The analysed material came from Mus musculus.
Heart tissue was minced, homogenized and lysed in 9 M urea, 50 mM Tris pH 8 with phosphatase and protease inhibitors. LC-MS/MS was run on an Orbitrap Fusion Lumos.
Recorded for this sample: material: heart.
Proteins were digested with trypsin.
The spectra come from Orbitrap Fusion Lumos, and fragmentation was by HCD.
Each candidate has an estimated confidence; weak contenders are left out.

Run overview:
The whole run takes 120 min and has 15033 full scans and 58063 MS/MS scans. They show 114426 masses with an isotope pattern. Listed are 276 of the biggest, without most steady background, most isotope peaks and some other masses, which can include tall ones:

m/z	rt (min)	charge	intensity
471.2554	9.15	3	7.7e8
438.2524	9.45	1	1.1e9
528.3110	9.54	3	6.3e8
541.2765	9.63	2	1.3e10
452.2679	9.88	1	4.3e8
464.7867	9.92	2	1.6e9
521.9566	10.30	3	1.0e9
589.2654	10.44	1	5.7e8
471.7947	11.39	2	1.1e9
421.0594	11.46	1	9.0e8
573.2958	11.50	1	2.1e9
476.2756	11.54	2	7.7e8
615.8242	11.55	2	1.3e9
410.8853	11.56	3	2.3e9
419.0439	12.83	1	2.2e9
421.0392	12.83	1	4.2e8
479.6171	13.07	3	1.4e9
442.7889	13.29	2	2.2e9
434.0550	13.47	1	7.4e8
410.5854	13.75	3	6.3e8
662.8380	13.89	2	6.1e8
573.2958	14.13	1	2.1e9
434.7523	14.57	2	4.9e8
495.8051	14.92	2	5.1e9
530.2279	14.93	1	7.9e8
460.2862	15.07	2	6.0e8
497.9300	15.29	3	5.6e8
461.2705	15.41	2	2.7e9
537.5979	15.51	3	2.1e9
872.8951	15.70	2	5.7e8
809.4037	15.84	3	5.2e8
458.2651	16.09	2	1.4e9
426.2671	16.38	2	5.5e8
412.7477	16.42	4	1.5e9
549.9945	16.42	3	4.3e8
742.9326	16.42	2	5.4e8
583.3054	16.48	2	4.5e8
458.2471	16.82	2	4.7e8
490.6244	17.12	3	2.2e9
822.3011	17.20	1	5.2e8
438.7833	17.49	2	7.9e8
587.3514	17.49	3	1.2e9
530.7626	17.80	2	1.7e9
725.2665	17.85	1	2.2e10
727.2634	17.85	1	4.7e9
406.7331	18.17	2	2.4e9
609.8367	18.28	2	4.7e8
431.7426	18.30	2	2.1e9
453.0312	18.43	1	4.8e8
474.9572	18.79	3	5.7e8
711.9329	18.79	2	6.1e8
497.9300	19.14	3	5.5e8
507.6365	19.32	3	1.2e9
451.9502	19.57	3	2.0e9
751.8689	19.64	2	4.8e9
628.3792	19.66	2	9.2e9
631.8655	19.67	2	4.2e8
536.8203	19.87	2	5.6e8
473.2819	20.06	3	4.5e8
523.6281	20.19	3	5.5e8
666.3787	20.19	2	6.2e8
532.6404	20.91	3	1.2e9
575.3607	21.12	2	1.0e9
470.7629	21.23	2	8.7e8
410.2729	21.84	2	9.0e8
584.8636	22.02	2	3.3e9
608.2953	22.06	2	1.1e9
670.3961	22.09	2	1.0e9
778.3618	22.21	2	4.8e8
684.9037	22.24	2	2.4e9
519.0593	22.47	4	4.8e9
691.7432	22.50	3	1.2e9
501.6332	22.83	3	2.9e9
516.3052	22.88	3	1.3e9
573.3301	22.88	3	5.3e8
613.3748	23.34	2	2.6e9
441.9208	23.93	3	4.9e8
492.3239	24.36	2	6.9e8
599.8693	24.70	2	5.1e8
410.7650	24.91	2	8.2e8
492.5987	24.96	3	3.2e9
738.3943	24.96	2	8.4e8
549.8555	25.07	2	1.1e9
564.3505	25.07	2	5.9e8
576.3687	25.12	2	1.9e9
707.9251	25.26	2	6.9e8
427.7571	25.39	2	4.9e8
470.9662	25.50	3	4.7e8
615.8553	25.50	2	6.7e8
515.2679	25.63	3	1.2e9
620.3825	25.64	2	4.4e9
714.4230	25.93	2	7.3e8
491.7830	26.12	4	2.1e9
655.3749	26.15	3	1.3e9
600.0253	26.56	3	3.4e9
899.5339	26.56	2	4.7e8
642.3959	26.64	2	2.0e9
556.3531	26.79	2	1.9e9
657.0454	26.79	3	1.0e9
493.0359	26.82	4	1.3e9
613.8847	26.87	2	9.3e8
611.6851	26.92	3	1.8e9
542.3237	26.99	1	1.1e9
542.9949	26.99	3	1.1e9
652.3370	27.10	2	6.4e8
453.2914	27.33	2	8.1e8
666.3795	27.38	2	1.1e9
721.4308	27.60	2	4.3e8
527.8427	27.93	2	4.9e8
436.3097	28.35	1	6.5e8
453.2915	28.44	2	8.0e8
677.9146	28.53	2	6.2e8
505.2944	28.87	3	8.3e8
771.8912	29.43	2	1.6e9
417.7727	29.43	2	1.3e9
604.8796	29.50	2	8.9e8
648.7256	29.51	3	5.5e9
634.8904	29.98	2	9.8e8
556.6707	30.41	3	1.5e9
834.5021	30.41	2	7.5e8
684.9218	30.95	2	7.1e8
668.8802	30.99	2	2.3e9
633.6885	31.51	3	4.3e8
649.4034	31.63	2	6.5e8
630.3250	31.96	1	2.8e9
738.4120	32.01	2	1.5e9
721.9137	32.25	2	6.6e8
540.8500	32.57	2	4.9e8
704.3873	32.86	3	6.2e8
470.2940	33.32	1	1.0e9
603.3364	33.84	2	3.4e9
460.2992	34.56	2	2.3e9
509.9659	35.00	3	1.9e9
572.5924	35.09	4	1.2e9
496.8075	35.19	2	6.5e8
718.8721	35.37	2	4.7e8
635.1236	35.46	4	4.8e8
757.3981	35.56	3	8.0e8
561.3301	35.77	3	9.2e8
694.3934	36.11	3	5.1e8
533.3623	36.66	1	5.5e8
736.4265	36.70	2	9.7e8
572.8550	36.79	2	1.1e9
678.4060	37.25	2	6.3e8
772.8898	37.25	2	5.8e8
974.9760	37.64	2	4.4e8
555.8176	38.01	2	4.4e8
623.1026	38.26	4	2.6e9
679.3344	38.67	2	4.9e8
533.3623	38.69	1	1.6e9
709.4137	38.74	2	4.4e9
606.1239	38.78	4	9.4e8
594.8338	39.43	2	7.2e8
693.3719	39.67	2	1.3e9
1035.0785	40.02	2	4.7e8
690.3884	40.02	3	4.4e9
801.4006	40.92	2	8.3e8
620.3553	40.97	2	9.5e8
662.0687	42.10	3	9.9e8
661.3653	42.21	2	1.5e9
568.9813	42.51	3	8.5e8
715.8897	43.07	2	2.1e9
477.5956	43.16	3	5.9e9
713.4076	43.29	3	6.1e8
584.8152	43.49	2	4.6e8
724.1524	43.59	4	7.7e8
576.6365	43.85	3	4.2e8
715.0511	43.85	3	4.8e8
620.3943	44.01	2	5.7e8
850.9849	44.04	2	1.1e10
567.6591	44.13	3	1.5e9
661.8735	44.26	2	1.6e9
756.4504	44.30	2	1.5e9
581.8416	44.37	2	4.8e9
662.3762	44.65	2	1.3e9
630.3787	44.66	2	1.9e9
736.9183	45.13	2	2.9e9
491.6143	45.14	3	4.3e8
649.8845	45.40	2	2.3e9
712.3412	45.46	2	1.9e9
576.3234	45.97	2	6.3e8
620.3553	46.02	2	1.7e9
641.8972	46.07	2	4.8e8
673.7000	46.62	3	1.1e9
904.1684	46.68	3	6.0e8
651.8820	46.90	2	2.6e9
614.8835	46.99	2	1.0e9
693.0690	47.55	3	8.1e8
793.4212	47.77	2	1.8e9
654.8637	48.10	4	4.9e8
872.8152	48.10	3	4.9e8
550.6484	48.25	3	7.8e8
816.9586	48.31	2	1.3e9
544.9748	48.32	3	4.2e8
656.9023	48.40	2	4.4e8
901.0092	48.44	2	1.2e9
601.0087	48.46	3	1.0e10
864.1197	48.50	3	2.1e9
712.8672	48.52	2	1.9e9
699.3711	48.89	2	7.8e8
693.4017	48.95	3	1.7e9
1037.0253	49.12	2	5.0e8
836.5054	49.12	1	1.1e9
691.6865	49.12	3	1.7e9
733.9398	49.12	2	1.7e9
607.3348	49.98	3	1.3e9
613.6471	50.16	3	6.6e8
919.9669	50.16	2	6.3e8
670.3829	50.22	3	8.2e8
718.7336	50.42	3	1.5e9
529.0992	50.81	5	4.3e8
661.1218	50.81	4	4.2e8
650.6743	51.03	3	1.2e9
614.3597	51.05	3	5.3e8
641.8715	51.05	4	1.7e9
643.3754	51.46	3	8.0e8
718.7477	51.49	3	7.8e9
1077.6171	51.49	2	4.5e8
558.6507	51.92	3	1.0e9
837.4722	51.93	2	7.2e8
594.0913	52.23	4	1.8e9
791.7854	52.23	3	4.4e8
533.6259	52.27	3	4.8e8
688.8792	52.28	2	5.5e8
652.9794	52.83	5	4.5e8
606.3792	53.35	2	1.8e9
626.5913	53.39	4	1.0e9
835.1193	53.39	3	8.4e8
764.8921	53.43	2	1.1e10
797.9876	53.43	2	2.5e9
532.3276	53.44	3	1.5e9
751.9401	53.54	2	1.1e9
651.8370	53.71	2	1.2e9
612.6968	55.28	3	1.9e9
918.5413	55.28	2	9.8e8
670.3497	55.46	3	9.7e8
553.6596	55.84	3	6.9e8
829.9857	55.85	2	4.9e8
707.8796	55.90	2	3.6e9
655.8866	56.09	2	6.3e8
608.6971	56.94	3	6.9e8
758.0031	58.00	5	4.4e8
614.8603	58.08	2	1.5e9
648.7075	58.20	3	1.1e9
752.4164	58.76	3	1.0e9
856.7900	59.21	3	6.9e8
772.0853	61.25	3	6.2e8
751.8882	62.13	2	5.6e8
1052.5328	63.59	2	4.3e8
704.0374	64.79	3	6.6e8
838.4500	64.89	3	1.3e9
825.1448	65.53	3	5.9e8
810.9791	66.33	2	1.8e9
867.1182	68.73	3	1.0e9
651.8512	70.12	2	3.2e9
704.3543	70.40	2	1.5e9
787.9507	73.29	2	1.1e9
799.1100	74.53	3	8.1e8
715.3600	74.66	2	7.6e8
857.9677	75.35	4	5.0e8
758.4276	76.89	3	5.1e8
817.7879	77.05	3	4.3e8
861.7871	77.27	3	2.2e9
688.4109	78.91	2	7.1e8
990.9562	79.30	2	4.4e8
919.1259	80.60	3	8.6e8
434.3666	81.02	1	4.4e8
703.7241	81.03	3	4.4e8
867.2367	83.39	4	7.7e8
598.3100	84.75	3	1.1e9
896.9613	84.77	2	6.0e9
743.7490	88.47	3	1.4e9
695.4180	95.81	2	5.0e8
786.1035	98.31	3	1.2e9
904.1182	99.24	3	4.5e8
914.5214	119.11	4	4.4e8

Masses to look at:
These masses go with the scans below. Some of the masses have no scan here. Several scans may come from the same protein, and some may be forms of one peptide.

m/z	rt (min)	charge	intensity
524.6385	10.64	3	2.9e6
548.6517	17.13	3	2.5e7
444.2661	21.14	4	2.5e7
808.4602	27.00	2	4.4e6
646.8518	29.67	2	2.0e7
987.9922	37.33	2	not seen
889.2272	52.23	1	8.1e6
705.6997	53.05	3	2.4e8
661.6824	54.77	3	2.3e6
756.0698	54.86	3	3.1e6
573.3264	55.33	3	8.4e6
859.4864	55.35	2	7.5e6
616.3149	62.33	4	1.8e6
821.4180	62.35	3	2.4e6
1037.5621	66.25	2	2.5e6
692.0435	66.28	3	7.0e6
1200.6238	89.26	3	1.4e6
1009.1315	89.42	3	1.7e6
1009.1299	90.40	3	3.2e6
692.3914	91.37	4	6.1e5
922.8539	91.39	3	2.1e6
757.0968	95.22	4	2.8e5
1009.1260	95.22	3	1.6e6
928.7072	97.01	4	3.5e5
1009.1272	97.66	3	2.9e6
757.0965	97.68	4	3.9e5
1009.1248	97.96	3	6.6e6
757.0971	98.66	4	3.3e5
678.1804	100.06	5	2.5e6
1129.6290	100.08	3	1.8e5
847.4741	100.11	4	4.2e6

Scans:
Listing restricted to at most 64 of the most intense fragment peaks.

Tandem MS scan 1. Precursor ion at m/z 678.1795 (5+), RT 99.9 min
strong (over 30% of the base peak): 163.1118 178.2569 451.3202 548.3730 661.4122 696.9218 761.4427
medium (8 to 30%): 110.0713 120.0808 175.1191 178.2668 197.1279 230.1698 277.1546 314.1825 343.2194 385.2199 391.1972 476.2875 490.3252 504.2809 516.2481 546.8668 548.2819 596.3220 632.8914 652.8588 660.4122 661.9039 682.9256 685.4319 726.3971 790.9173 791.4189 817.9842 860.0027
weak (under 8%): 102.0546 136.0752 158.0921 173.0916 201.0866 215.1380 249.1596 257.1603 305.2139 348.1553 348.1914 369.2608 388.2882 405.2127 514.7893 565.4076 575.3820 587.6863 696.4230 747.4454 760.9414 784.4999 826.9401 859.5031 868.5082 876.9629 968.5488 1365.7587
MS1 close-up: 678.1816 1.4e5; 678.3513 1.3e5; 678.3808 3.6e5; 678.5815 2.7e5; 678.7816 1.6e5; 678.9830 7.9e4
Sequence: (+304.21)-K(+304.21)IEIGDGAELTAEFLYDEVHPK(+304.21)
How sure: 0.99
From: Twinfilin-2 (Twf2, Q9Z0P5)
Assignments: b9²⁺ 761.4427; y2 548.3730; y1 451.3202; b8²⁺ 696.9218; b6²⁺ 632.8914; b3²⁺ 490.3252; b10²⁺ 817.9842; F immonium 120.0808; int. LY 277.1546; y3²⁺ 343.2194; y7²⁺ 596.3220; y3 685.4319; y9²⁺ 726.3971; H immonium 110.0713; b4²⁺ 546.8668; y8²⁺ 652.8588; y10²⁺ M+1 791.4189; int. LT-H2O 197.1279; b11-NH3²⁺ 860.0027; y10²⁺ 790.9173; int. AE 201.0866; whole tag 305.2139; b5²⁺ 575.3820; b11-H2O²⁺ 859.5031; Y immonium 136.0752; int. LY-CO 249.1596; int. TA 173.0916; b1²⁺ 369.2608; y12²⁺ 876.9629; y6²⁺ 514.7893; b13²⁺ 968.5488; E immonium 102.0546; y4 784.4999; b11²⁺ 868.5082; int. LT 215.1380; int. AEF 348.1553

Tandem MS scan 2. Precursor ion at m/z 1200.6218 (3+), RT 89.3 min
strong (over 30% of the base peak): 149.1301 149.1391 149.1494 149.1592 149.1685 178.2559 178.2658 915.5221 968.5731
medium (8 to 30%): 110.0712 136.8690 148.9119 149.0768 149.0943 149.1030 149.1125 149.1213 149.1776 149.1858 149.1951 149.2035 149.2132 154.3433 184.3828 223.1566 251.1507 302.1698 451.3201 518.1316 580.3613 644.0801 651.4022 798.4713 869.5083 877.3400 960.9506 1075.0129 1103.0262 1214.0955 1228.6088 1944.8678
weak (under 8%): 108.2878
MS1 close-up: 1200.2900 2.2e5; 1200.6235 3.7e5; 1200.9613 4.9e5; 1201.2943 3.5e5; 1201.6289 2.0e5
Sequence: (+304.21)-LRPEDM(+15.99)FETWEDDLNGIHIVAFAEK(+304.21)
How sure: 0.90
From: Calsequestrin-2 (Casq2, O09161)
Assignments: b5 915.5221; y6 968.5731; H immonium 110.0712; y3 651.4022; y5 869.5083; y2 580.3613; y1 451.3201; y4 798.4713

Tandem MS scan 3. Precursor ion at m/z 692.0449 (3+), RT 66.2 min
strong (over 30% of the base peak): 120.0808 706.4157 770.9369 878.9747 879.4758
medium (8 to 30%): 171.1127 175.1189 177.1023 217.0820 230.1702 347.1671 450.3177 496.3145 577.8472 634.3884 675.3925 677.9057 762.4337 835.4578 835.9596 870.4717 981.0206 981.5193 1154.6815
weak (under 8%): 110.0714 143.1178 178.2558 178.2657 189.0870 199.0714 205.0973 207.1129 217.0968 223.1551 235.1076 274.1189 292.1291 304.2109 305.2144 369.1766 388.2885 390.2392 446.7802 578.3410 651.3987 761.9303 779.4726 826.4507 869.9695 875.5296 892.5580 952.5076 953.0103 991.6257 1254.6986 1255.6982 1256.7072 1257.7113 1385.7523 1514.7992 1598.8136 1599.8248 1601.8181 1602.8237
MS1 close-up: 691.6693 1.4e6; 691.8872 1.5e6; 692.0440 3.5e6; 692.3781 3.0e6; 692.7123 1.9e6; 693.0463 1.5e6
Sequence: LGFSEEGSLYVLK(+304.21)GDR
How sure: 0.99
From: Calsequestrin-2 (Casq2, O09161)
Assignments: F immonium 120.0808; y13²⁺ M+1 879.4758; y10²⁺ 706.4157; y11²⁺ 770.9369; y13²⁺ 878.9747; y12²⁺ M+1 835.9596; y12²⁺ 835.4578; y1 175.1189; y15²⁺ M+1 981.5193; y7²⁺ 577.8472; int. GF-CO 177.1023; b2 171.1127; y15²⁺ 981.0206; y3 347.1671; y8²⁺ 634.3884; int. SE 217.0820; y7 1154.6815; y13-H2O²⁺ M+1 870.4717; y6²⁺ 496.3145; y11-H2O²⁺ M+1 762.4337; y9²⁺ 677.9057; y5²⁺ 446.7802; y5 892.5580; y14²⁺ M+1 953.0103; int. FS 235.1076; int. FS-CO 207.1129; y12-H2O²⁺ 826.4507; y6 991.6257; y13-H2O²⁺ 869.9695; y11-H2O²⁺ 761.9303; int. SE-CO 189.0870; a2 143.1178; int. GF 205.0973; y14²⁺ 952.5076; int. GFS 292.1291; whole tag 305.2144; int. GFS-H2O 274.1189; int. FS-H2O 217.0968; int. SE-H2O 199.0714; y4 779.4726; y5-NH3 875.5296; y4²⁺ 390.2392

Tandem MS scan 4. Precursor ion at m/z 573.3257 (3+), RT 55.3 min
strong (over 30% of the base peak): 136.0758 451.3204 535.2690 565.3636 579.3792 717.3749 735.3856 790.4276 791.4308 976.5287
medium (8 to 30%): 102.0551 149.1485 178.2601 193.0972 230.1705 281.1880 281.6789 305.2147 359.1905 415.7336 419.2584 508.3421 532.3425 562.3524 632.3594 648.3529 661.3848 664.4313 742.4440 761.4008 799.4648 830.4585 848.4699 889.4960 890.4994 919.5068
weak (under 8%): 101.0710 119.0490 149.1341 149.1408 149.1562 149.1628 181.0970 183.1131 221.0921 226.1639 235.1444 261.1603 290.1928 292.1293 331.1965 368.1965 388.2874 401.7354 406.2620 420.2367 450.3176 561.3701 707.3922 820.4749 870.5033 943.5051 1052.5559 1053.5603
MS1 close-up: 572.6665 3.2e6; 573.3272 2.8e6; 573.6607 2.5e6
Sequence: (+304.21)-DDLSLAGYQK(+304.21)
How sure: 0.99
From: Twinfilin-2 (Twf2, Q9Z0P5)
Assignments: Y immonium 136.0758; y1 451.3204; b4-H2O 717.3749; b4 735.3856; y2 579.3792; b7 976.5287; b2 535.2690; y2-NH3 562.3524; y4 799.4648; b3 648.3529; b5 848.4699; b6 919.5068; int. GY-CO 193.0972; y2-NH3²⁺ 281.6789; whole tag 305.2147; b5-H2O 830.4585; y3 742.4440; a4 707.3922; int. YQ 292.1293; y5 870.5033; a5 820.4749; y2-H2O 561.3701; Q immonium 101.0710; y1²⁺ 226.1639; int. GY 221.0921; y2²⁺ 290.1928
Likely co-fragmented peptide: (+304.21)-NIEEVYVGGK(+304.21) (3+, m/z 572.67): y2 508.3421; b2 532.3425; y3 565.3636; b3 661.3848; y4 664.4313; b4 790.4276; b5 889.4960; b6 1052.5559

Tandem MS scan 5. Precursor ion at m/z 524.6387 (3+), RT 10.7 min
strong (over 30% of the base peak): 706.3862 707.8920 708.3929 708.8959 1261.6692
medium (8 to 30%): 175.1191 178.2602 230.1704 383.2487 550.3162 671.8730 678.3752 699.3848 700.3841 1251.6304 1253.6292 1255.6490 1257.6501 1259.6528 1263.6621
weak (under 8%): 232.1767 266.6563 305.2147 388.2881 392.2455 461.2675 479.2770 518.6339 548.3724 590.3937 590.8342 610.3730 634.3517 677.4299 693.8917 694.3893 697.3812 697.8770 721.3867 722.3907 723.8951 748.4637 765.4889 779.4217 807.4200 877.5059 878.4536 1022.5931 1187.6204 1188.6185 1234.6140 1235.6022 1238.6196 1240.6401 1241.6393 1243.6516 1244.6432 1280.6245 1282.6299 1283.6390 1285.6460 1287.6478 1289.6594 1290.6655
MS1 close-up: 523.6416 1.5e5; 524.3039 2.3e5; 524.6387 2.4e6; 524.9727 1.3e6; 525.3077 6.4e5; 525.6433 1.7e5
Sequence: (+304.21)-SSAQEASK(+304.21)R
How sure: 0.99
From: Delta(3,5)-Delta(2,4)-dienoyl-CoA isomerase, mitochondrial (Ech1, O35459)
Assignments: y4²⁺ 383.2487; y1 175.1191; b4 678.3752; b3 550.3162; b5 807.4200; y3-NH3 677.4299; whole tag 305.2147; b2 479.2770; b1 392.2455; parent-H2O³⁺ 518.6339; y4-NH3 748.4637; y4 765.4889; y8²⁺ 590.8342; b6 878.4536; a5 779.4217; y2-NH3 590.3937; y5-NH3 877.5059; b2-H2O 461.2675; y6 1022.5931

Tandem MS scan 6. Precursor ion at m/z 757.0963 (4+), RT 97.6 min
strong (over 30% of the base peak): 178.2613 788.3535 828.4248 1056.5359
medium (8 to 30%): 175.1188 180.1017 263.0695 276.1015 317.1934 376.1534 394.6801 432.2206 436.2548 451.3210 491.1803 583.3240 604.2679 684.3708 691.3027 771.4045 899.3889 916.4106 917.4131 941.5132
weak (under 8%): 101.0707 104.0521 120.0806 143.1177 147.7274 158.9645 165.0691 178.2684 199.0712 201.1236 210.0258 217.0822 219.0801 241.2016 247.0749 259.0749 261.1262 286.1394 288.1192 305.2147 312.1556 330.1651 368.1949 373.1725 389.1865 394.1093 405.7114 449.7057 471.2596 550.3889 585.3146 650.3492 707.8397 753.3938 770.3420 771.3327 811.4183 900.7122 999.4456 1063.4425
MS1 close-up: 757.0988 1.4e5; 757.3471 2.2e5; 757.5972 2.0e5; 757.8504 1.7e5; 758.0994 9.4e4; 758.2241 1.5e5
Sequence: (+304.21)-MFTSGIDLMDM(+15.99)ASELM(+15.99)QPSGDDAAR
How sure: 0.50
Other possibilities: (+304.21)-MFTSGIDLM(+15.99)DMASELM(+15.99)QPSGDDAAR (prob. 0.45)
Too few site-determining ions to place the modification firmly.
From: Delta(3,5)-Delta(2,4)-dienoyl-CoA isomerase, mitochondrial (Ech1, O35459)
Assignments for the first candidate: y8 788.3535; b5 828.4248; b7 1056.5359; b6 941.5132; b1 436.2548; y3 317.1934; y7 691.3027; y4 432.2206; y9-NH3 899.3889; y6 604.2679; b4 771.4045; b3 684.3708; b2 583.3240; int. DM(+15.99) 263.0695; int. M(+15.99)Q 276.1015; y1 175.1188; y9 M+1 917.4131; y9 916.4106; y8²⁺ 394.6801; y10-CH4SO 999.4456; int. MDM(+15.99) 394.1093; F immonium 120.0806; y10 1063.4425; int. LM(+15.99) 261.1262; y9-H2O²⁺ 449.7057; y8-NH3 771.3327; int. SE-H2O 199.0712; y8-H2O 770.3420; int. SEL 330.1651; whole tag 305.2147; int. MD 247.0749; int. SEL-H2O 312.1556; int. M(+15.99)A 219.0801; int. LM(+15.99)Q 389.1865; int. SGID 373.1725; int. ASE 288.1192; int. SE 217.0822; int. GID 286.1394; Q immonium 101.0707; b4-H2O 753.3938; M immonium 104.0521

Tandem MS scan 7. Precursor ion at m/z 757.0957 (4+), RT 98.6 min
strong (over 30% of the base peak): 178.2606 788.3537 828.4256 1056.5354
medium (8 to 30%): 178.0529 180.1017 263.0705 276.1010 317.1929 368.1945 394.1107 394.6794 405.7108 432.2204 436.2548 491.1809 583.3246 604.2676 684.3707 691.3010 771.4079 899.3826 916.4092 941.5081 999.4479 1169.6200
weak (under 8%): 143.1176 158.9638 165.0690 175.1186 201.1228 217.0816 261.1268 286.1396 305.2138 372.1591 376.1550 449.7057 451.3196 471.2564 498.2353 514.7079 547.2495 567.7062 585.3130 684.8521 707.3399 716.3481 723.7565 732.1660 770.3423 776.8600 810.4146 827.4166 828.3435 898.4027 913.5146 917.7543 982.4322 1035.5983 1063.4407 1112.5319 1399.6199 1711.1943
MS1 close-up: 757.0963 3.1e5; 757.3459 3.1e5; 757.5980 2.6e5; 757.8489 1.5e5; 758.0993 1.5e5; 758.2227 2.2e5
Sequence: (+304.21)-MFTSGIDLM(+15.99)DMASELM(+15.99)QPSGDDAAR
How sure: 0.75
Other possibilities: (+304.21)-MFTSGIDLMDM(+15.99)ASELM(+15.99)QPSGDDAAR (prob. 0.20); (+304.21)-MFTSGIDLM(+15.99)DM(+15.99)ASELMQPSGDDAAR (prob. 0.05)
Too few site-determining ions to place the modification firmly.
From: Delta(3,5)-Delta(2,4)-dienoyl-CoA isomerase, mitochondrial (Ech1, O35459)
Assignments for the first candidate: y8 788.3537; b5 828.4256; b7 1056.5354; b6 941.5081; y7 691.3010; y3 317.1929; b1 436.2548; y9-NH3 899.3826; b2 583.3246; y4 432.2204; int. M(+15.99)D 263.0705; b4 771.4079; y9 916.4092; b3 684.3707; y8²⁺ 394.6794; b8 1169.6200; int. DLM(+15.99)D 491.1809; y6 604.2676; int. M(+15.99)Q 276.1010; y10-CH4SO 999.4479; int. M(+15.99)DM 394.1107; y1 175.1186; y10 1063.4407; y9-H2O 898.4027; b5-H2O 810.4146; int. DLM(+15.99) 376.1550; a6 913.5146; int. GID 286.1396; y11-CH4SO 1112.5319; int. SE 217.0816; y8-H2O 770.3423; int. LM(+15.99) 261.1268; whole tag 305.2138; y5 547.2495; y9-H2O²⁺ 449.7057

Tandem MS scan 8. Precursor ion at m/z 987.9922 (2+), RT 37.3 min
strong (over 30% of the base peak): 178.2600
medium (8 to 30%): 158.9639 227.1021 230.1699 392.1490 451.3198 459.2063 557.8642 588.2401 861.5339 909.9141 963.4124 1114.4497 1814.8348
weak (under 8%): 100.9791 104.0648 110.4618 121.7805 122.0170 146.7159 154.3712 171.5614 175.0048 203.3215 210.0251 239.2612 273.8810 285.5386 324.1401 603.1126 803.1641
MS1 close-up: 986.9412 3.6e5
Sequence: (+42.01)-MEREPENGEPAEIK(+304.21)
How sure: 0.90
From: Spartin (Spart, Q8R1X6)
Assignments: y5 861.5339; y1 451.3198; b9 1114.4497; b4 588.2401; b3 459.2063

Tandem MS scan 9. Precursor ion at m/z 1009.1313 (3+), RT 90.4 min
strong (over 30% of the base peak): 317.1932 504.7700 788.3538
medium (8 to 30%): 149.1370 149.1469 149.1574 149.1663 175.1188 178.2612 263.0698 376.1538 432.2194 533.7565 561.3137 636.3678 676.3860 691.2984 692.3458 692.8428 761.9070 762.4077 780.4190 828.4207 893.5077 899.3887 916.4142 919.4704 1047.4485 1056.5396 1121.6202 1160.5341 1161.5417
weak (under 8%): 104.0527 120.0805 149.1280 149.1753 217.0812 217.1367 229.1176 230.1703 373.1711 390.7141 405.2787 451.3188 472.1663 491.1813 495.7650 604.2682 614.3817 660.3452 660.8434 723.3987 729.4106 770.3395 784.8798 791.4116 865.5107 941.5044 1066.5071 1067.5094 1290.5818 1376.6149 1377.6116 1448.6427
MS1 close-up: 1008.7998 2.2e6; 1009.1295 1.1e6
Sequence: (+304.21)-MFTSGIDLM(+15.99)DM(+15.99)ASELMQPSGDDAAR
How sure: 0.90
From: Delta(3,5)-Delta(2,4)-dienoyl-CoA isomerase, mitochondrial (Ech1, O35459)
Assignments: y8 788.3538; y3 317.1932; y4 432.2194; y1 175.1188; y10 1047.4485; y9-NH3 899.3887; b7 1056.5396; int. DLM(+15.99) 376.1538; y11 M+1 1161.5417; b5 828.4207; y7 691.2984; y9 916.4142; y11 1160.5341; int. DLM(+15.99)D 491.1813; b6 941.5044; F immonium 120.0805; y13 M+1 1377.6116; y6 604.2682; y13 1376.6149; int. PSGDD 472.1663; int. SGID 373.1711; M immonium 104.0527; y8-H2O 770.3395
Likely co-fragmented peptide: (+304.21)-EEIDQM(+15.99)FAAFPPDVTGNLDYK(+304.21) (3+, m/z 1008.84): y1 451.3188; y2 614.3817; b3 676.3860; y3 729.4106; b4 791.4116; b5 919.4704; b6 1066.5071

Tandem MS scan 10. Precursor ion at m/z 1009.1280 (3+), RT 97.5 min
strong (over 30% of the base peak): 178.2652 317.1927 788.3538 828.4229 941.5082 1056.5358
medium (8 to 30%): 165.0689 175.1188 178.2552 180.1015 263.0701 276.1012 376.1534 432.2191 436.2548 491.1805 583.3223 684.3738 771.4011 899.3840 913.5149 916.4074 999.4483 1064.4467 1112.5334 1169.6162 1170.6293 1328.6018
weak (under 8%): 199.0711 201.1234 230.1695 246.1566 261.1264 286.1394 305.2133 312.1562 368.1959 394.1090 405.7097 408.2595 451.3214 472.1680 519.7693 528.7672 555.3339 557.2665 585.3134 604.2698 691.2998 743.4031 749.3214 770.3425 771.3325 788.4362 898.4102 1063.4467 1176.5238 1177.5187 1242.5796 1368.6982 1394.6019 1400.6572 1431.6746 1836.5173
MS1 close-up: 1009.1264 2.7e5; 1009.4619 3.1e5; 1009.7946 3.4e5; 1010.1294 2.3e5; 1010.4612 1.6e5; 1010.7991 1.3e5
The same precursor as scan 9, but 7 min later. A modification may sit on another residue here, which would move the fragments between the two sites. The peaks in common include that scan's b7, y1, y3, y4, y6, y7, y8 and y9.
Sequence: (+304.21)-MFTSGIDLM(+15.99)DMASELM(+15.99)QPSGDDAAR
How sure: 0.85
Other possibilities: (+304.21)-MFTSGIDLMDM(+15.99)ASELM(+15.99)QPSGDDAAR (prob. 0.15)
Too few site-determining ions to place the modification firmly.
From: Delta(3,5)-Delta(2,4)-dienoyl-CoA isomerase, mitochondrial (Ech1, O35459)
Assignments for the first candidate: y8 788.3538; b7 1056.5358; b5 828.4229; b6 941.5082; y3 317.1927; int. M(+15.99)D 263.0701; b3 684.3738; b2 583.3223; y1 175.1188; b1 436.2548; y4 432.2191; int. DLM(+15.99)D 491.1805; y9-NH3 899.3840; b4 771.4011; b8 M+1 1170.6293; y10-CH4SO 999.4483; y9 916.4074; int. DLM(+15.99) 376.1534; y11-CH4SO 1112.5334; b8 1169.6162; y13-CH4SO 1328.6018; a6 913.5149; y10 M+1 1064.4467; int. M(+15.99)Q 276.1012; y10 1063.4467; int. LM(+15.99) 261.1264; int. GID 286.1394; y8-NH3 771.3325; y6 604.2698; y8-H2O 770.3425; y7 691.2998; int. PSGDD 472.1680; y2 246.1566; y11 M+1 1177.5187; b10 1431.6746; a4 743.4031; y11 1176.5238; int. M(+15.99)DM 394.1090; a1 408.2595; whole tag 305.2133

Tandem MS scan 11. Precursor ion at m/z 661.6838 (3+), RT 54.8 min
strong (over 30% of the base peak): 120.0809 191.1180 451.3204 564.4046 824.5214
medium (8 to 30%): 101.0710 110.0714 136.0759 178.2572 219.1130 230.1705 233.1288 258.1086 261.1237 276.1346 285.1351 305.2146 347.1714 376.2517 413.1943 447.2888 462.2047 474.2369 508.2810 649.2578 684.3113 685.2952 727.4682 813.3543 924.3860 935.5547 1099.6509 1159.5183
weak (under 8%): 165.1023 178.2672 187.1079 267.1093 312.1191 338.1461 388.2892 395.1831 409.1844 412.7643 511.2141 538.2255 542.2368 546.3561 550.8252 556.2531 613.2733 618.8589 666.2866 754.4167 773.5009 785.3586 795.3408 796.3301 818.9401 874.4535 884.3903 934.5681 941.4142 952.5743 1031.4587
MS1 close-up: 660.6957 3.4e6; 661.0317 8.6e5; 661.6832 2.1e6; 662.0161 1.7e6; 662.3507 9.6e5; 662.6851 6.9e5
Sequence: AFQEAAEHFQPYIK(+304.21)
How sure: 0.99
From: Calsequestrin-2 (Casq2, O09161)
Assignments: y1 451.3204; y4 824.5214; y2 564.4046; F immonium 120.0809; a2 191.1180; int. PY-CO 233.1288; Q immonium 101.0710; y3 727.4682; int. PY 261.1237; b2 219.1130; H immonium 110.0714; y5-NH3 935.5547; whole tag 305.2146; b10 1159.5183; int. FQ 276.1346; int. QE 258.1086; Y immonium 136.0759; int. HFQ 413.1943; int. HF 285.1351; y6 1099.6509; b3 347.1714; b8 884.3903; b9 1031.4587; int. EH 267.1093; y11²⁺ 818.9401; y4²⁺ 412.7643; y10²⁺ 754.4167; int. AAEH 409.1844; y12-NH3²⁺ 874.4535; int. AEH 338.1461; y7²⁺ 618.8589; int. EHFQ 542.2368; y5 952.5743

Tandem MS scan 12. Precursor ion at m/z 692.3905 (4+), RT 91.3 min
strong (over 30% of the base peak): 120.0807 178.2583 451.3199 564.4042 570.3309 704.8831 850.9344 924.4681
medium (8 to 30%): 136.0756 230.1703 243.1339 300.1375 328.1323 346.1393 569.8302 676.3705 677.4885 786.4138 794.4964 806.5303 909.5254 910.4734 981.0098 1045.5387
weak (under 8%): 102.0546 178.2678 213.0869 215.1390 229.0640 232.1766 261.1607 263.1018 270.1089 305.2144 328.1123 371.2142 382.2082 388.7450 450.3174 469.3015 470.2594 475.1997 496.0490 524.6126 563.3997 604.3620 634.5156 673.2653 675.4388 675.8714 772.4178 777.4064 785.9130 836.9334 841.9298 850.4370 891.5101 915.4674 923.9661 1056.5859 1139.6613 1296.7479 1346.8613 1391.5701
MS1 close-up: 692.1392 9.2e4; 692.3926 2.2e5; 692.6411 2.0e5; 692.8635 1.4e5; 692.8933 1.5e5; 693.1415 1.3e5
Sequence: (+304.21)-AEK(+304.21)SDPDGYEFLEILK(+304.21)
How sure: 0.99
From: Calsequestrin-2 (Casq2, O09161)
Assignments: y1 451.3199; y2 564.4042; b10²⁺ 850.9344; b5²⁺ 570.3309; F immonium 120.0807; b11²⁺ 924.4681; b8²⁺ 704.8831; b9²⁺ 786.4138; b7²⁺ 676.3705; y3 677.4885; Y immonium 136.0756; b13²⁺ 1045.5387; y4 806.5303; b12²⁺ 981.0098; int. LE 243.1339; whole tag 305.2144; b5 1139.6613; b3²⁺ 469.3015; int. LE-CO 215.1390; E immonium 102.0546; int. DPD 328.1123; int. PDG 270.1089; b9-H2O²⁺ 777.4064; int. DP 213.0869; b10-H2O²⁺ 841.9298; int. FL 261.1607

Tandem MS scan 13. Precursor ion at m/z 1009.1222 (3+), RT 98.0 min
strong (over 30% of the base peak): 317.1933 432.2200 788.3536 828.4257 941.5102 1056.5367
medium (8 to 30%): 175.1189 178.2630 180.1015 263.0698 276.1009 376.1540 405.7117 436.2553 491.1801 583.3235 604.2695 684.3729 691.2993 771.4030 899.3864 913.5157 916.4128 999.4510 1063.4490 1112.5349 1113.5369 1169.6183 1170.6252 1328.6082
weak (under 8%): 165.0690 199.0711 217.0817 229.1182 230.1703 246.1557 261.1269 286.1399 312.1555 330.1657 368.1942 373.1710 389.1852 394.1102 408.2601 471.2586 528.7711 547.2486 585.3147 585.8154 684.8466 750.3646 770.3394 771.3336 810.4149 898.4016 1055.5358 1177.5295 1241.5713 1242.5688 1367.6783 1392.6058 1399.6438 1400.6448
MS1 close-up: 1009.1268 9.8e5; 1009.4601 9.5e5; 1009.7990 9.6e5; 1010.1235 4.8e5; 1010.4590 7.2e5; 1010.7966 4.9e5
Same precursor as scan 10. A modification may sit on another residue here, which would move the fragments between the two sites. Shared peaks include scan 10's y2, y3, y4, y6, y7, y8, y9 and y10.
Sequence: (+304.21)-MFTSGIDLMDM(+15.99)ASELM(+15.99)QPSGDDAAR
How sure: 0.55
Other possibilities: (+304.21)-MFTSGIDLM(+15.99)DMASELM(+15.99)QPSGDDAAR (prob. 0.45)
Too few site-determining ions to place the modification firmly.
From: Delta(3,5)-Delta(2,4)-dienoyl-CoA isomerase, mitochondrial (Ech1, O35459)
Assignments for the first candidate: y8 788.3536; b7 1056.5367; b5 828.4257; b6 941.5102; y3 317.1933; y4 432.2200; b1 436.2553; int. DM(+15.99) 263.0698; b3 684.3729; b2 583.3235; y10-CH4SO 999.4510; b4 771.4030; y1 175.1189; y9-NH3 899.3864; b8 M+1 1170.6252; y6 604.2695; y9 916.4128; b8 1169.6183; y11-CH4SO M+1 1113.5369; y13-CH4SO 1328.6082; y11-CH4SO 1112.5349; y7 691.2993; a6 913.5157; y10 1063.4490; int. M(+15.99)Q 276.1009; y12-CH4SO M+1 1242.5688; y14-CH4SO M+1 1400.6448; a1 408.2601; int. LM(+15.99) 261.1269; y2 246.1557; b5-H2O 810.4149; y8-NH3 771.3336; int. GID 286.1399; int. MDM(+15.99) 394.1102; int. ID 229.1182; y9-H2O 898.4016; int. SE 217.0817; int. SGID 373.1710; y14-CH4SO 1399.6438; int. LM(+15.99)Q 389.1852; y12-CH4SO 1241.5713; y13 1392.6058; int. SEL 330.1657; int. SEL-H2O 312.1555; y8-H2O 770.3394; int. SE-H2O 199.0711; y5 547.2486

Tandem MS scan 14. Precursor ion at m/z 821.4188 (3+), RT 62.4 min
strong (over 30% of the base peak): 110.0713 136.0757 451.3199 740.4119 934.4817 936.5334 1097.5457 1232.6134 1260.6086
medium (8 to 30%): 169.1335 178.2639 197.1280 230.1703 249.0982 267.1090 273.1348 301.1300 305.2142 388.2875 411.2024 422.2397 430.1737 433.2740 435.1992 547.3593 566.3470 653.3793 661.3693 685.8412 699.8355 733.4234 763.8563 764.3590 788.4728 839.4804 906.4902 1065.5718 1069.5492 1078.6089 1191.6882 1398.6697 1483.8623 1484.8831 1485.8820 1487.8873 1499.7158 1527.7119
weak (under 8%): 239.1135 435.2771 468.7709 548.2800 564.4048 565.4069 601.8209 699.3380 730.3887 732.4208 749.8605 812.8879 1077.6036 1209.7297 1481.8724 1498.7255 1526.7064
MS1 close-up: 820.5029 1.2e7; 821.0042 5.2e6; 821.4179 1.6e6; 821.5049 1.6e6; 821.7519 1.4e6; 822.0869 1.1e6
Sequence: RYDLLC(+57.02)LYYHEPVSSDK(+304.21)
How sure: 0.99
From: Calsequestrin-2 (Casq2, O09161)
Assignments: H immonium 110.0713; y6 936.5334; b9 1260.6086; Y immonium 136.0757; y1 451.3199; b8 1097.5457; y4 740.4119; a9 1232.6134; b7 934.4817; a8 1069.5492; int. PV-CO 169.1335; y3 653.3793; int. HE 267.1090; b3 435.1992; y2 566.3470; b11²⁺ M+1 764.3590; a7 906.4902; whole tag 305.2142; int. YHE 430.1737; int. HE-H2O 249.0982; int. PV 197.1280; int. YH 301.1300; b5 661.3693; b11²⁺ 763.8563; y5 839.4804; b11 M+1 1527.7119; b6²⁺ 411.2024; int. YH-CO 273.1348; y7 1065.5718; y6²⁺ 468.7709; a11 1498.7255; b11 1526.7064; int. HE-CO 239.1135; y8²⁺ 601.8209; b4 548.2800; b10²⁺ 699.3380

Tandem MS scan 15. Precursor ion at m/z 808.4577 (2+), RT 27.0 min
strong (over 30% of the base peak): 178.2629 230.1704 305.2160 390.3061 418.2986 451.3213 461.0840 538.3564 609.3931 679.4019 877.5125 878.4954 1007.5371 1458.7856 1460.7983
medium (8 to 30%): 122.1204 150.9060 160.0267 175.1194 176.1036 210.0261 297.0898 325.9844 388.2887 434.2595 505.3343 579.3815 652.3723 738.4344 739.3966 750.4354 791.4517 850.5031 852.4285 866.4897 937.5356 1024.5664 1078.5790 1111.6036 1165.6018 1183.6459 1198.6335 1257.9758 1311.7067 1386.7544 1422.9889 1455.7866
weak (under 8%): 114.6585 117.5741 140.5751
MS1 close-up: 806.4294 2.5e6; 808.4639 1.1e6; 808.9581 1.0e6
Sequence: (+304.21)-LSSSAQEASK(+304.21)
How sure: 0.90
From: Delta(3,5)-Delta(2,4)-dienoyl-CoA isomerase, mitochondrial (Ech1, O35459)
Assignments: b1 418.2986; y1 451.3213; b7 1007.5371; y2 538.3564; y3 609.3931; whole tag 305.2160; b6 878.4954; a1 390.3061; b4 679.4019; y9 1198.6335; b8 1078.5790; a6 850.5031; y4 738.4344; b2 505.3343; b9 1165.6018; y6 937.5356; y5 866.4897; y7 1024.5664; b5 750.4354; y8 1111.6036

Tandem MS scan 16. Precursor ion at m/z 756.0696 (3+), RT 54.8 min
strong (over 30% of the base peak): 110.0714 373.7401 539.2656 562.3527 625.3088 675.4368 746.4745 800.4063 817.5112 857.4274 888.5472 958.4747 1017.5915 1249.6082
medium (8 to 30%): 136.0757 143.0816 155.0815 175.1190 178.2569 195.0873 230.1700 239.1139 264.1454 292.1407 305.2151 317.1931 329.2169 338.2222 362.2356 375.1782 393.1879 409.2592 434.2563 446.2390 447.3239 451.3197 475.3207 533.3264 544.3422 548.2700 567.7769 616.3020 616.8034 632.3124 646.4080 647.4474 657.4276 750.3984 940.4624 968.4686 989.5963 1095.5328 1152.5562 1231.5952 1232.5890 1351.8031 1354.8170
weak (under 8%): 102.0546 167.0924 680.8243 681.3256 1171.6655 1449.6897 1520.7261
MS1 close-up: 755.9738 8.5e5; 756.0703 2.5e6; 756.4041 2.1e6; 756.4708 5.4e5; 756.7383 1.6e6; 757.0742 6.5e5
Sequence: (+304.21)-GISIAAAEPGHTGPAWEAAR
How sure: 0.99
From: Spartin (Spart, Q8R1X6)
Assignments: y9 958.4747; y12 1249.6082; y8 857.4274; b5 746.4745; b4 675.4368; b3 562.3527; b8 1017.5915; H immonium 110.0714; b7 888.5472; b6 817.5112; y7 800.4063; y12²⁺ 625.3088; y10-H2O²⁺ 539.2656; y11 1152.5562; y12-H2O²⁺ M+1 616.8034; y1 175.1190; y3 317.1931; b2 475.3207; b3-H2O 544.3422; int. PG 155.0815; y12-H2O²⁺ 616.3020; int. PGH 292.1407; y10²⁺ 548.2700; parent-NH3³⁺ 750.3984; b1 362.2356; y10 1095.5328; int. HT 239.1139; a8 989.5963; y12-NH3 1232.5890; b4-H2O 657.4276; int. GH 195.0873; y5 632.3124; int. AA 143.0816; y11-H2O²⁺ 567.7769; a2 447.3239; whole tag 305.2151; y9-H2O 940.4624; int. PGHT 393.1879; y4 446.2390; y12-H2O 1231.5952; y13-H2O²⁺ M+1 681.3256; int. GH-CO 167.0924; b10 1171.6655; E immonium 102.0546; y14 1449.6897; y13-H2O²⁺ 680.8243; y15 1520.7261

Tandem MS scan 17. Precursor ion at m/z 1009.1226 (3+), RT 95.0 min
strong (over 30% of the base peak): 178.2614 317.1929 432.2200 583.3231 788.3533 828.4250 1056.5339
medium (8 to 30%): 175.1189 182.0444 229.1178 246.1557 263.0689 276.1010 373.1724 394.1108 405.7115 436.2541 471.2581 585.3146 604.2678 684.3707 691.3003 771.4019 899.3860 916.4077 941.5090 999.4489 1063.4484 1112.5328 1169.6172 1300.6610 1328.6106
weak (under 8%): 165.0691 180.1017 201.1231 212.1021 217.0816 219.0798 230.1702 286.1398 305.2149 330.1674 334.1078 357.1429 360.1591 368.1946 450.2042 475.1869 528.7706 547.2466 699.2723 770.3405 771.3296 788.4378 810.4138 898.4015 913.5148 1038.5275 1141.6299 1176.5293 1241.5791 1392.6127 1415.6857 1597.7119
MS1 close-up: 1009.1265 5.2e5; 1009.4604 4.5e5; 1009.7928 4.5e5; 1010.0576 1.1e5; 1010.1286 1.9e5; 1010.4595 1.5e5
Same precursor as scan 10, but 3 min earlier. A modification may sit on another residue here, which would move the fragments between the two sites. Shared peaks include that scan's y3, y4, y6, y7, y8, y9, y10 and y11.
Sequence: (+304.21)-MFTSGIDLMDM(+15.99)ASELM(+15.99)QPSGDDAAR
How sure: 0.98
From: Delta(3,5)-Delta(2,4)-dienoyl-CoA isomerase, mitochondrial (Ech1, O35459)
Assignments: y8 788.3533; b7 1056.5339; b5 828.4250; y3 317.1929; y4 432.2200; b2 583.3231; b6 941.5090; b3 684.3707; b1 436.2541; b8 1169.6172; y10-CH4SO 999.4489; y1 175.1189; y9-NH3 899.3860; int. DM(+15.99) 263.0689; b4 771.4019; y9 916.4077; y13-CH4SO 1328.6106; y11-CH4SO 1112.5328; b9 1300.6610; y7 691.3003; int. ID 229.1178; int. M(+15.99)Q 276.1010; y10 1063.4484; y6 604.2678; int. MDM(+15.99) 394.1108; y2 246.1557; int. SGID 373.1724; int. GID 286.1398; int. ID-CO 201.1231; b10 1415.6857; a6 913.5148; y9-H2O 898.4015; b7-H2O 1038.5275; y5 547.2466; y11 1176.5293; y8-H2O 770.3405; whole tag 305.2149; int. M(+15.99)A 219.0798; int. DLM 360.1591; y12-CH4SO 1241.5791; y13 1392.6127; int. DM(+15.99)A 334.1078; int. SE 217.0816; b5-H2O 810.4138; int. SEL 330.1674; int. DLMD 475.1869; y8-NH3 771.3296; int. PSGD 357.1429; a8 1141.6299

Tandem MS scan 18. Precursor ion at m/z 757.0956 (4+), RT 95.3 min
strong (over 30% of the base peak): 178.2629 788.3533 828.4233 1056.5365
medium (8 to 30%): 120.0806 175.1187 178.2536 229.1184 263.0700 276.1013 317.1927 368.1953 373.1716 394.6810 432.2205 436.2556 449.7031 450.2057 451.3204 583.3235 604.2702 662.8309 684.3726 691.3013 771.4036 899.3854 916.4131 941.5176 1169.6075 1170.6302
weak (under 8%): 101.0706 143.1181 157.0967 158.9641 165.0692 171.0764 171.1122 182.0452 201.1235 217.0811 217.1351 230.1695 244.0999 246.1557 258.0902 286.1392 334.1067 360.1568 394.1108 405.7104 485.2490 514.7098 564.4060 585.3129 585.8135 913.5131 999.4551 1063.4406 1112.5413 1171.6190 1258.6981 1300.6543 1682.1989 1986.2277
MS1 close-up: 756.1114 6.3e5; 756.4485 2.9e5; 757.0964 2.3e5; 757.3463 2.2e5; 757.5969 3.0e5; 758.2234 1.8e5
The same neutral mass as scan 17, at another charge and at about the same time. Shared peaks include that scan's y2, y3, y4, y6, y7, y8, y9 and y10.
Sequence: (+304.21)-MFTSGIDLMDM(+15.99)ASELM(+15.99)QPSGDDAAR
How sure: 0.75
Other possibilities: (+304.21)-MFTSGIDLM(+15.99)DMASELM(+15.99)QPSGDDAAR (prob. 0.25)
Too few site-determining ions to place the modification firmly.
From: Delta(3,5)-Delta(2,4)-dienoyl-CoA isomerase, mitochondrial (Ech1, O35459)
Assignments for the first candidate: y8 788.3533; b5 828.4233; b7 1056.5365; b1 436.2556; b2 583.3235; y7 691.3013; y9-NH3 899.3854; b3 684.3726; y4 432.2205; b4 771.4036; y9 916.4131; y6 604.2702; y3 317.1927; int. DM(+15.99) 263.0700; y1 175.1187; y8²⁺ 394.6810; F immonium 120.0806; int. ID 229.1184; y9-H2O²⁺ M+1 450.2057; int. M(+15.99)Q 276.1013; b6 941.5176; int. SGID 373.1716; y9-H2O²⁺ 449.7031; int. DM(+15.99)A 334.1067; y11-CH4SO 1112.5413; int. ID-CO 201.1235; b9 1300.6543; int. DLM 360.1568; int. GI-CO 143.1181; y10-CH4SO 999.4551; int. GID 286.1392; int. MDM(+15.99) 394.1108; Q immonium 101.0706; a6 913.5131; int. SE 217.0811; int. GI 171.1122; y10 1063.4406; y2 246.1557

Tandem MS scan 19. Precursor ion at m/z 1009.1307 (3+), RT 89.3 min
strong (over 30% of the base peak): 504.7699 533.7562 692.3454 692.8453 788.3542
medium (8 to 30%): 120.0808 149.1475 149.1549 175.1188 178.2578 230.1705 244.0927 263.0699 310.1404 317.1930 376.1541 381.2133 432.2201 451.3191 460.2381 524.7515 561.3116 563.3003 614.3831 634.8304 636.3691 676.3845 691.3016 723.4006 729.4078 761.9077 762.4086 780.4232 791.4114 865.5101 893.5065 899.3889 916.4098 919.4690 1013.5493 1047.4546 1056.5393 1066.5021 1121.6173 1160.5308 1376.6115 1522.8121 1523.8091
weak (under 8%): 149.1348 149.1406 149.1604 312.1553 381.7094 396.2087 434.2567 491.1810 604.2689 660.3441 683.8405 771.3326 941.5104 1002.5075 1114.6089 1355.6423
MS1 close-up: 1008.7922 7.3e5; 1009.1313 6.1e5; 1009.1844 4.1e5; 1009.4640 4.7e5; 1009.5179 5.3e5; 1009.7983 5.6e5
The same precursor as scan 9. Recurring here: that scan's y4, y6, y7, y8, y9, y10, y11 and y13.
Sequence: (+304.21)-MFTSGIDLM(+15.99)DM(+15.99)ASELMQPSGDDAAR
How sure: 0.98
From: Delta(3,5)-Delta(2,4)-dienoyl-CoA isomerase, mitochondrial (Ech1, O35459)
Assignments: y8 788.3542; y3 317.1930; y10 1047.4546; y4 432.2201; y1 175.1188; F immonium 120.0808; y11 1160.5308; y9-NH3 899.3889; int. DLM(+15.99) 376.1541; y9 916.4098; y13 1376.6115; b7 1056.5393; y7 691.3016; int. DLM(+15.99)D 491.1810; y8-NH3 771.3326; b6 941.5104; y6 604.2689
Likely co-fragmented peptide: (+304.21)-EEIDQM(+15.99)FAAFPPDVTGNLDYK(+304.21) (3+, m/z 1008.84): y1 451.3191; b2 563.3003; y2 614.3831; b3 676.3845; y3 729.4078; b4 791.4114; b5 919.4690; b6 1066.5021; y7 1114.6089; b9 1355.6423; y11 1522.8121

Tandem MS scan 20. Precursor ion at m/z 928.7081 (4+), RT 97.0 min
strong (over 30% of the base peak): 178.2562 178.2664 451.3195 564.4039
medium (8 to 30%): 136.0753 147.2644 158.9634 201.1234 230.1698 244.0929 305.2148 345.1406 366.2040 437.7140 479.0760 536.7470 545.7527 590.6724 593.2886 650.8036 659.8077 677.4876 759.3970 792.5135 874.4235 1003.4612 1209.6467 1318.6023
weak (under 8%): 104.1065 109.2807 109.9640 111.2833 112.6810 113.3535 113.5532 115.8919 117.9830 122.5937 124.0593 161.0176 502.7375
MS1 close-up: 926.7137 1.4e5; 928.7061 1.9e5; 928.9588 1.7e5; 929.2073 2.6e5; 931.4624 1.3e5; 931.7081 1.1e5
Sequence: (+304.21)-DH(+15.99)SVDESLDYMATWNMSM(+15.99)LQTQDIIK(+304.21)
How sure: 0.10
Other possibilities: (+304.21)-DH(+15.99)SVDESLDYM(+15.99)ATWNMSMLQTQDIIK(+304.21) (prob. 0.10); (+304.21)-DH(+15.99)SVDESLDYMATWNM(+15.99)SMLQTQDIIK(+304.21) (prob. 0.10); other (prob. 0.70)
Too few site-determining ions to place the modification firmly.
From: Delta(3,5)-Delta(2,4)-dienoyl-CoA isomerase, mitochondrial (Ech1, O35459), if the peptide is right
Assignments for the first candidate: y1 451.3195; y2 564.4039; y4 792.5135; int. TQD 345.1406; y3 677.4876; b7-H2O²⁺ 536.7470; b5²⁺ 437.7140; b6 1003.4612; b5 874.4235; b9²⁺ 659.8077; b9 1318.6023; whole tag 305.2148; Y immonium 136.0753; b4 759.3970; b9-H2O²⁺ 650.8036; b8-H2O²⁺ 593.2886; b7²⁺ 545.7527; int. SL 201.1234; int. QD 244.0929

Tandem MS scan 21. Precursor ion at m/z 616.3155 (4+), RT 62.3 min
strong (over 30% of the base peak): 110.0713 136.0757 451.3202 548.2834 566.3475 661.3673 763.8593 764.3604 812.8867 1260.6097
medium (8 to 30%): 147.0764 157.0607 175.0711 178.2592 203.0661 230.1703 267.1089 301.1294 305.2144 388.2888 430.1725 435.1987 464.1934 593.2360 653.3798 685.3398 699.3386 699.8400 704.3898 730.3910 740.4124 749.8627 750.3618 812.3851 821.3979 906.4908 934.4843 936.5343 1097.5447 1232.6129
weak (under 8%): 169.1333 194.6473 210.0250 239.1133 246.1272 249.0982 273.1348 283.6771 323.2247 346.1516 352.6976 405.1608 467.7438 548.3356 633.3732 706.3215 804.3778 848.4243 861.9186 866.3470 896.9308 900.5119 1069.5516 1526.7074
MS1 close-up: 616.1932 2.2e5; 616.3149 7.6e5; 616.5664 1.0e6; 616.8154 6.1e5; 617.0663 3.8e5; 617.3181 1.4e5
Same neutral mass as scan 14, at another charge and at about the same time. The peaks in common include scan 14's b10²⁺, b11, b11²⁺, y1, y2, y3, y4 and y6.
Sequence: RYDLLC(+57.02)LYYHEPVSSDK(+304.21)
How sure: 0.99
From: Calsequestrin-2 (Casq2, O09161)
Assignments: y1 451.3202; y2 566.3475; b11²⁺ M+1 764.3604; b4 548.2834; b11²⁺ 763.8593; b5 661.3673; H immonium 110.0713; b12²⁺ M+1 812.8867; b9 1260.6097; Y immonium 136.0757; b3 435.1987; y3 653.3798; y4 740.4124; b8 1097.5447; b12²⁺ 812.3851; b6 821.3979; b7 934.4843; b10²⁺ M+1 699.8400; b10²⁺ 699.3386; int. HE 267.1089; int. YHE 430.1725; whole tag 305.2144; int. SS-H2O 157.0607; int. SS 175.0711; int. YYHE 593.2360; y6 936.5343; a9 1232.6129; int. YH 301.1294; int. SD 203.0661; int. YYH 464.1934; a7 906.4908; int. SS-CO 147.0764; int. HE-H2O 249.0982; y2²⁺ 283.6771; b13²⁺ 861.9186; a5 633.3732; b6-NH3 804.3778; b11 1526.7074; a8 1069.5516; int. YH-CO 273.1348; y2-H2O 548.3356; b14-NH3²⁺ 896.9308; b7²⁺ 467.7438; int. HE-CO 239.1133

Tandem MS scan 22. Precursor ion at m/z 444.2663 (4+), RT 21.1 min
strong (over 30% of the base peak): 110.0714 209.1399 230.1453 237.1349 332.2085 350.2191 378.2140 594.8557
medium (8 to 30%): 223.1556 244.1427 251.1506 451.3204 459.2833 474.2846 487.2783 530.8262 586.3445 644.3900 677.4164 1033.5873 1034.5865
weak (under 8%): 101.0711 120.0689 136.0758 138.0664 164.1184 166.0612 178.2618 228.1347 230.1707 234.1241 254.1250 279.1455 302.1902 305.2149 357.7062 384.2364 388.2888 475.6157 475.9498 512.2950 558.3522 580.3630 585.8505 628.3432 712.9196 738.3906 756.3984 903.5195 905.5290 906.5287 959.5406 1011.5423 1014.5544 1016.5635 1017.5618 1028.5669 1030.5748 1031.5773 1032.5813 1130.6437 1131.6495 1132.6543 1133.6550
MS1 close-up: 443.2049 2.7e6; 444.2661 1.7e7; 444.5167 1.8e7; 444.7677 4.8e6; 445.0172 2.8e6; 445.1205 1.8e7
Sequence: HVLHVQLNRPEK(+304.21)
How sure: 0.99
From: Delta(3,5)-Delta(2,4)-dienoyl-CoA isomerase, mitochondrial (Ech1, O35459)
Assignments: H immonium 110.0714; a2 209.1399; b3-H2O 332.2085; b2 237.1349; b3 350.2191; y7²⁺ 594.8557; y6²⁺ 530.8262; b4 487.2783; b4²⁺ 244.1427; b5 586.3445; y8²⁺ 644.3900; int. LH 251.1506; y3 677.4164; a4 459.2833; y1 451.3204; int. LH-CO 223.1556; y5²⁺ 474.2846; b6²⁺ 357.7062; whole tag 305.2149; int. VQ 228.1347; y9³⁺ M+1 475.9498; Q immonium 101.0711; y9³⁺ 475.6157; y9²⁺ 712.9196; y2 580.3630; int. QLNR 512.2950; int. LNR 384.2364; y7-H2O²⁺ 585.8505; a5 558.3522

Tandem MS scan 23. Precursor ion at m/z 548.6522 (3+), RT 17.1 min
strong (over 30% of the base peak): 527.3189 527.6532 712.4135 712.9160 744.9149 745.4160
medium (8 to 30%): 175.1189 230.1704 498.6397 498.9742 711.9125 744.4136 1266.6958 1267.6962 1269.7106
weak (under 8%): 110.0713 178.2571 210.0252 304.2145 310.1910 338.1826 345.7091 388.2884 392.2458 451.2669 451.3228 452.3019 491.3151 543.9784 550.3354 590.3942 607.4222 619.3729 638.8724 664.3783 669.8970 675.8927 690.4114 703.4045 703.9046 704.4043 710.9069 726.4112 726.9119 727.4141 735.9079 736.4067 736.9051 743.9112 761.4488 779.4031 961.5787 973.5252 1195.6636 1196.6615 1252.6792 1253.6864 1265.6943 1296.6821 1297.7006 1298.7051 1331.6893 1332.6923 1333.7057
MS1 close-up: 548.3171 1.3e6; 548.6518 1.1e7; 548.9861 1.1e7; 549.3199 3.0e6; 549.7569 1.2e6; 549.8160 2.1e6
Sequence: (+304.21)-SVQAAM(+15.99)EK(+304.21)R
How sure: 0.90
From: Delta(3,5)-Delta(2,4)-dienoyl-CoA isomerase, mitochondrial (Ech1, O35459)
Assignments: parent-CH4SO³⁺ M+1 527.6532; parent-CH4SO³⁺ 527.3189; y1 175.1189; b3 619.3729; y2²⁺ 304.2145; b1 392.2458; b8-NH3²⁺ M+1 727.4141; b2 491.3151; b4 690.4114; b8-NH3²⁺ 726.9119; b5 761.4488; b8-H2O²⁺ 726.4112; y2 607.4222; y6-CH4SO 961.5787; b7-CH4SO 973.5252; y2-NH3 590.3942

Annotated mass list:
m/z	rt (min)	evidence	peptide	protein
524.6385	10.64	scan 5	(+304.21)-SSAQEASK(+304.21)R	Ech1
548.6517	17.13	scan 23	(+304.21)-SVQAAM(+15.99)EK(+304.21)R	Ech1
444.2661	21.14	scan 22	HVLHVQLNRPEK(+304.21)	Ech1
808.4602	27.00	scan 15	(+304.21)-LSSSAQEASK(+304.21)	Ech1
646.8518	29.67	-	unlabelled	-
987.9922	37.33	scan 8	(+42.01)-MEREPENGEPAEIK(+304.21)	Spart
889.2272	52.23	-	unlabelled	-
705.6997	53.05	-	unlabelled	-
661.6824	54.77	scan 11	AFQEAAEHFQPYIK(+304.21)	Casq2
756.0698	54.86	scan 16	(+304.21)-GISIAAAEPGHTGPAWEAAR	Spart
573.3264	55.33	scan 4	(+304.21)-DDLSLAGYQK(+304.21)	Twf2
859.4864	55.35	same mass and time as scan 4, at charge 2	(+304.21)-DDLSLAGYQK(+304.21)	Twf2
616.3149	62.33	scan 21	RYDLLC(+57.02)LYYHEPVSSDK(+304.21)	Casq2
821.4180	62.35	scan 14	RYDLLC(+57.02)LYYHEPVSSDK(+304.21)	Casq2
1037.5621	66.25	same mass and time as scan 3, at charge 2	LGFSEEGSLYVLK(+304.21)GDR	Casq2
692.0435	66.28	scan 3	LGFSEEGSLYVLK(+304.21)GDR	Casq2
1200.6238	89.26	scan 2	(+304.21)-LRPEDM(+15.99)FETWEDDLNGIHIVAFAEK(+304.21)	Casq2
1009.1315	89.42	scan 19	(+304.21)-MFTSGIDLM(+15.99)DM(+15.99)ASELMQPSGDDAAR	Ech1
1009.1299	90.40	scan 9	(+304.21)-MFTSGIDLM(+15.99)DM(+15.99)ASELMQPSGDDAAR	Ech1
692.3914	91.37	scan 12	(+304.21)-AEK(+304.21)SDPDGYEFLEILK(+304.21)	Casq2
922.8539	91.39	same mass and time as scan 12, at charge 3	(+304.21)-AEK(+304.21)SDPDGYEFLEILK(+304.21)	Casq2
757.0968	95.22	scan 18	(+304.21)-MFTSGIDLMDM(+15.99)ASELM(+15.99)QPSGDDAAR (site uncertain)	Ech1
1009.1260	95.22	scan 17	(+304.21)-MFTSGIDLMDM(+15.99)ASELM(+15.99)QPSGDDAAR	Ech1
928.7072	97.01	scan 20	(+304.21)-DH(+15.99)SVDESLDYMATWNMSM(+15.99)LQTQDIIK(+304.21) (only a guess)	Ech1, if the peptide is right
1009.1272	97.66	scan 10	(+304.21)-MFTSGIDLM(+15.99)DMASELM(+15.99)QPSGDDAAR (site uncertain)	Ech1
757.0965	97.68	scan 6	(+304.21)-MFTSGIDLMDM(+15.99)ASELM(+15.99)QPSGDDAAR (site uncertain)	Ech1
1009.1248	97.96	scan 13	(+304.21)-MFTSGIDLMDM(+15.99)ASELM(+15.99)QPSGDDAAR (site uncertain)	Ech1
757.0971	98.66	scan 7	(+304.21)-MFTSGIDLM(+15.99)DMASELM(+15.99)QPSGDDAAR (site uncertain)	Ech1
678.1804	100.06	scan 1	(+304.21)-K(+304.21)IEIGDGAELTAEFLYDEVHPK(+304.21)	Twf2
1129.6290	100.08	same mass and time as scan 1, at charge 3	(+304.21)-K(+304.21)IEIGDGAELTAEFLYDEVHPK(+304.21)	Twf2
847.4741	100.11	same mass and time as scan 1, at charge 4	(+304.21)-K(+304.21)IEIGDGAELTAEFLYDEVHPK(+304.21)	Twf2

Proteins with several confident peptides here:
- Scans 1 and 4: 2 peptides of Twinfilin-2 (Twf2, Q9Z0P5). These scans cover residues 127-136 and 294-315 of its 349 residues.
- Scans 2, 3, 11, 12, 14 and 21: 5 peptides of Calsequestrin-2 (Casq2, O09161). These scans cover residues 48-64, 106-121, 181-194 and 252-289 of its 415 residues.
- Scans 5, 6, 7, 9, 10, 13, 15, 17, 18, 19, 22 and 23: 5 peptides of Delta(3,5)-Delta(2,4)-dienoyl-CoA isomerase, mitochondrial (Ech1, O35459). These scans cover residues 34-44, 65-76, 112-136 and 309-317 of its 327 residues. Scan 20 may belong here too.
- Scans 8 and 16: 2 peptides of Spartin (Spart, Q8R1X6). These scans cover residues 1-14 and 56-75 of its 671 residues.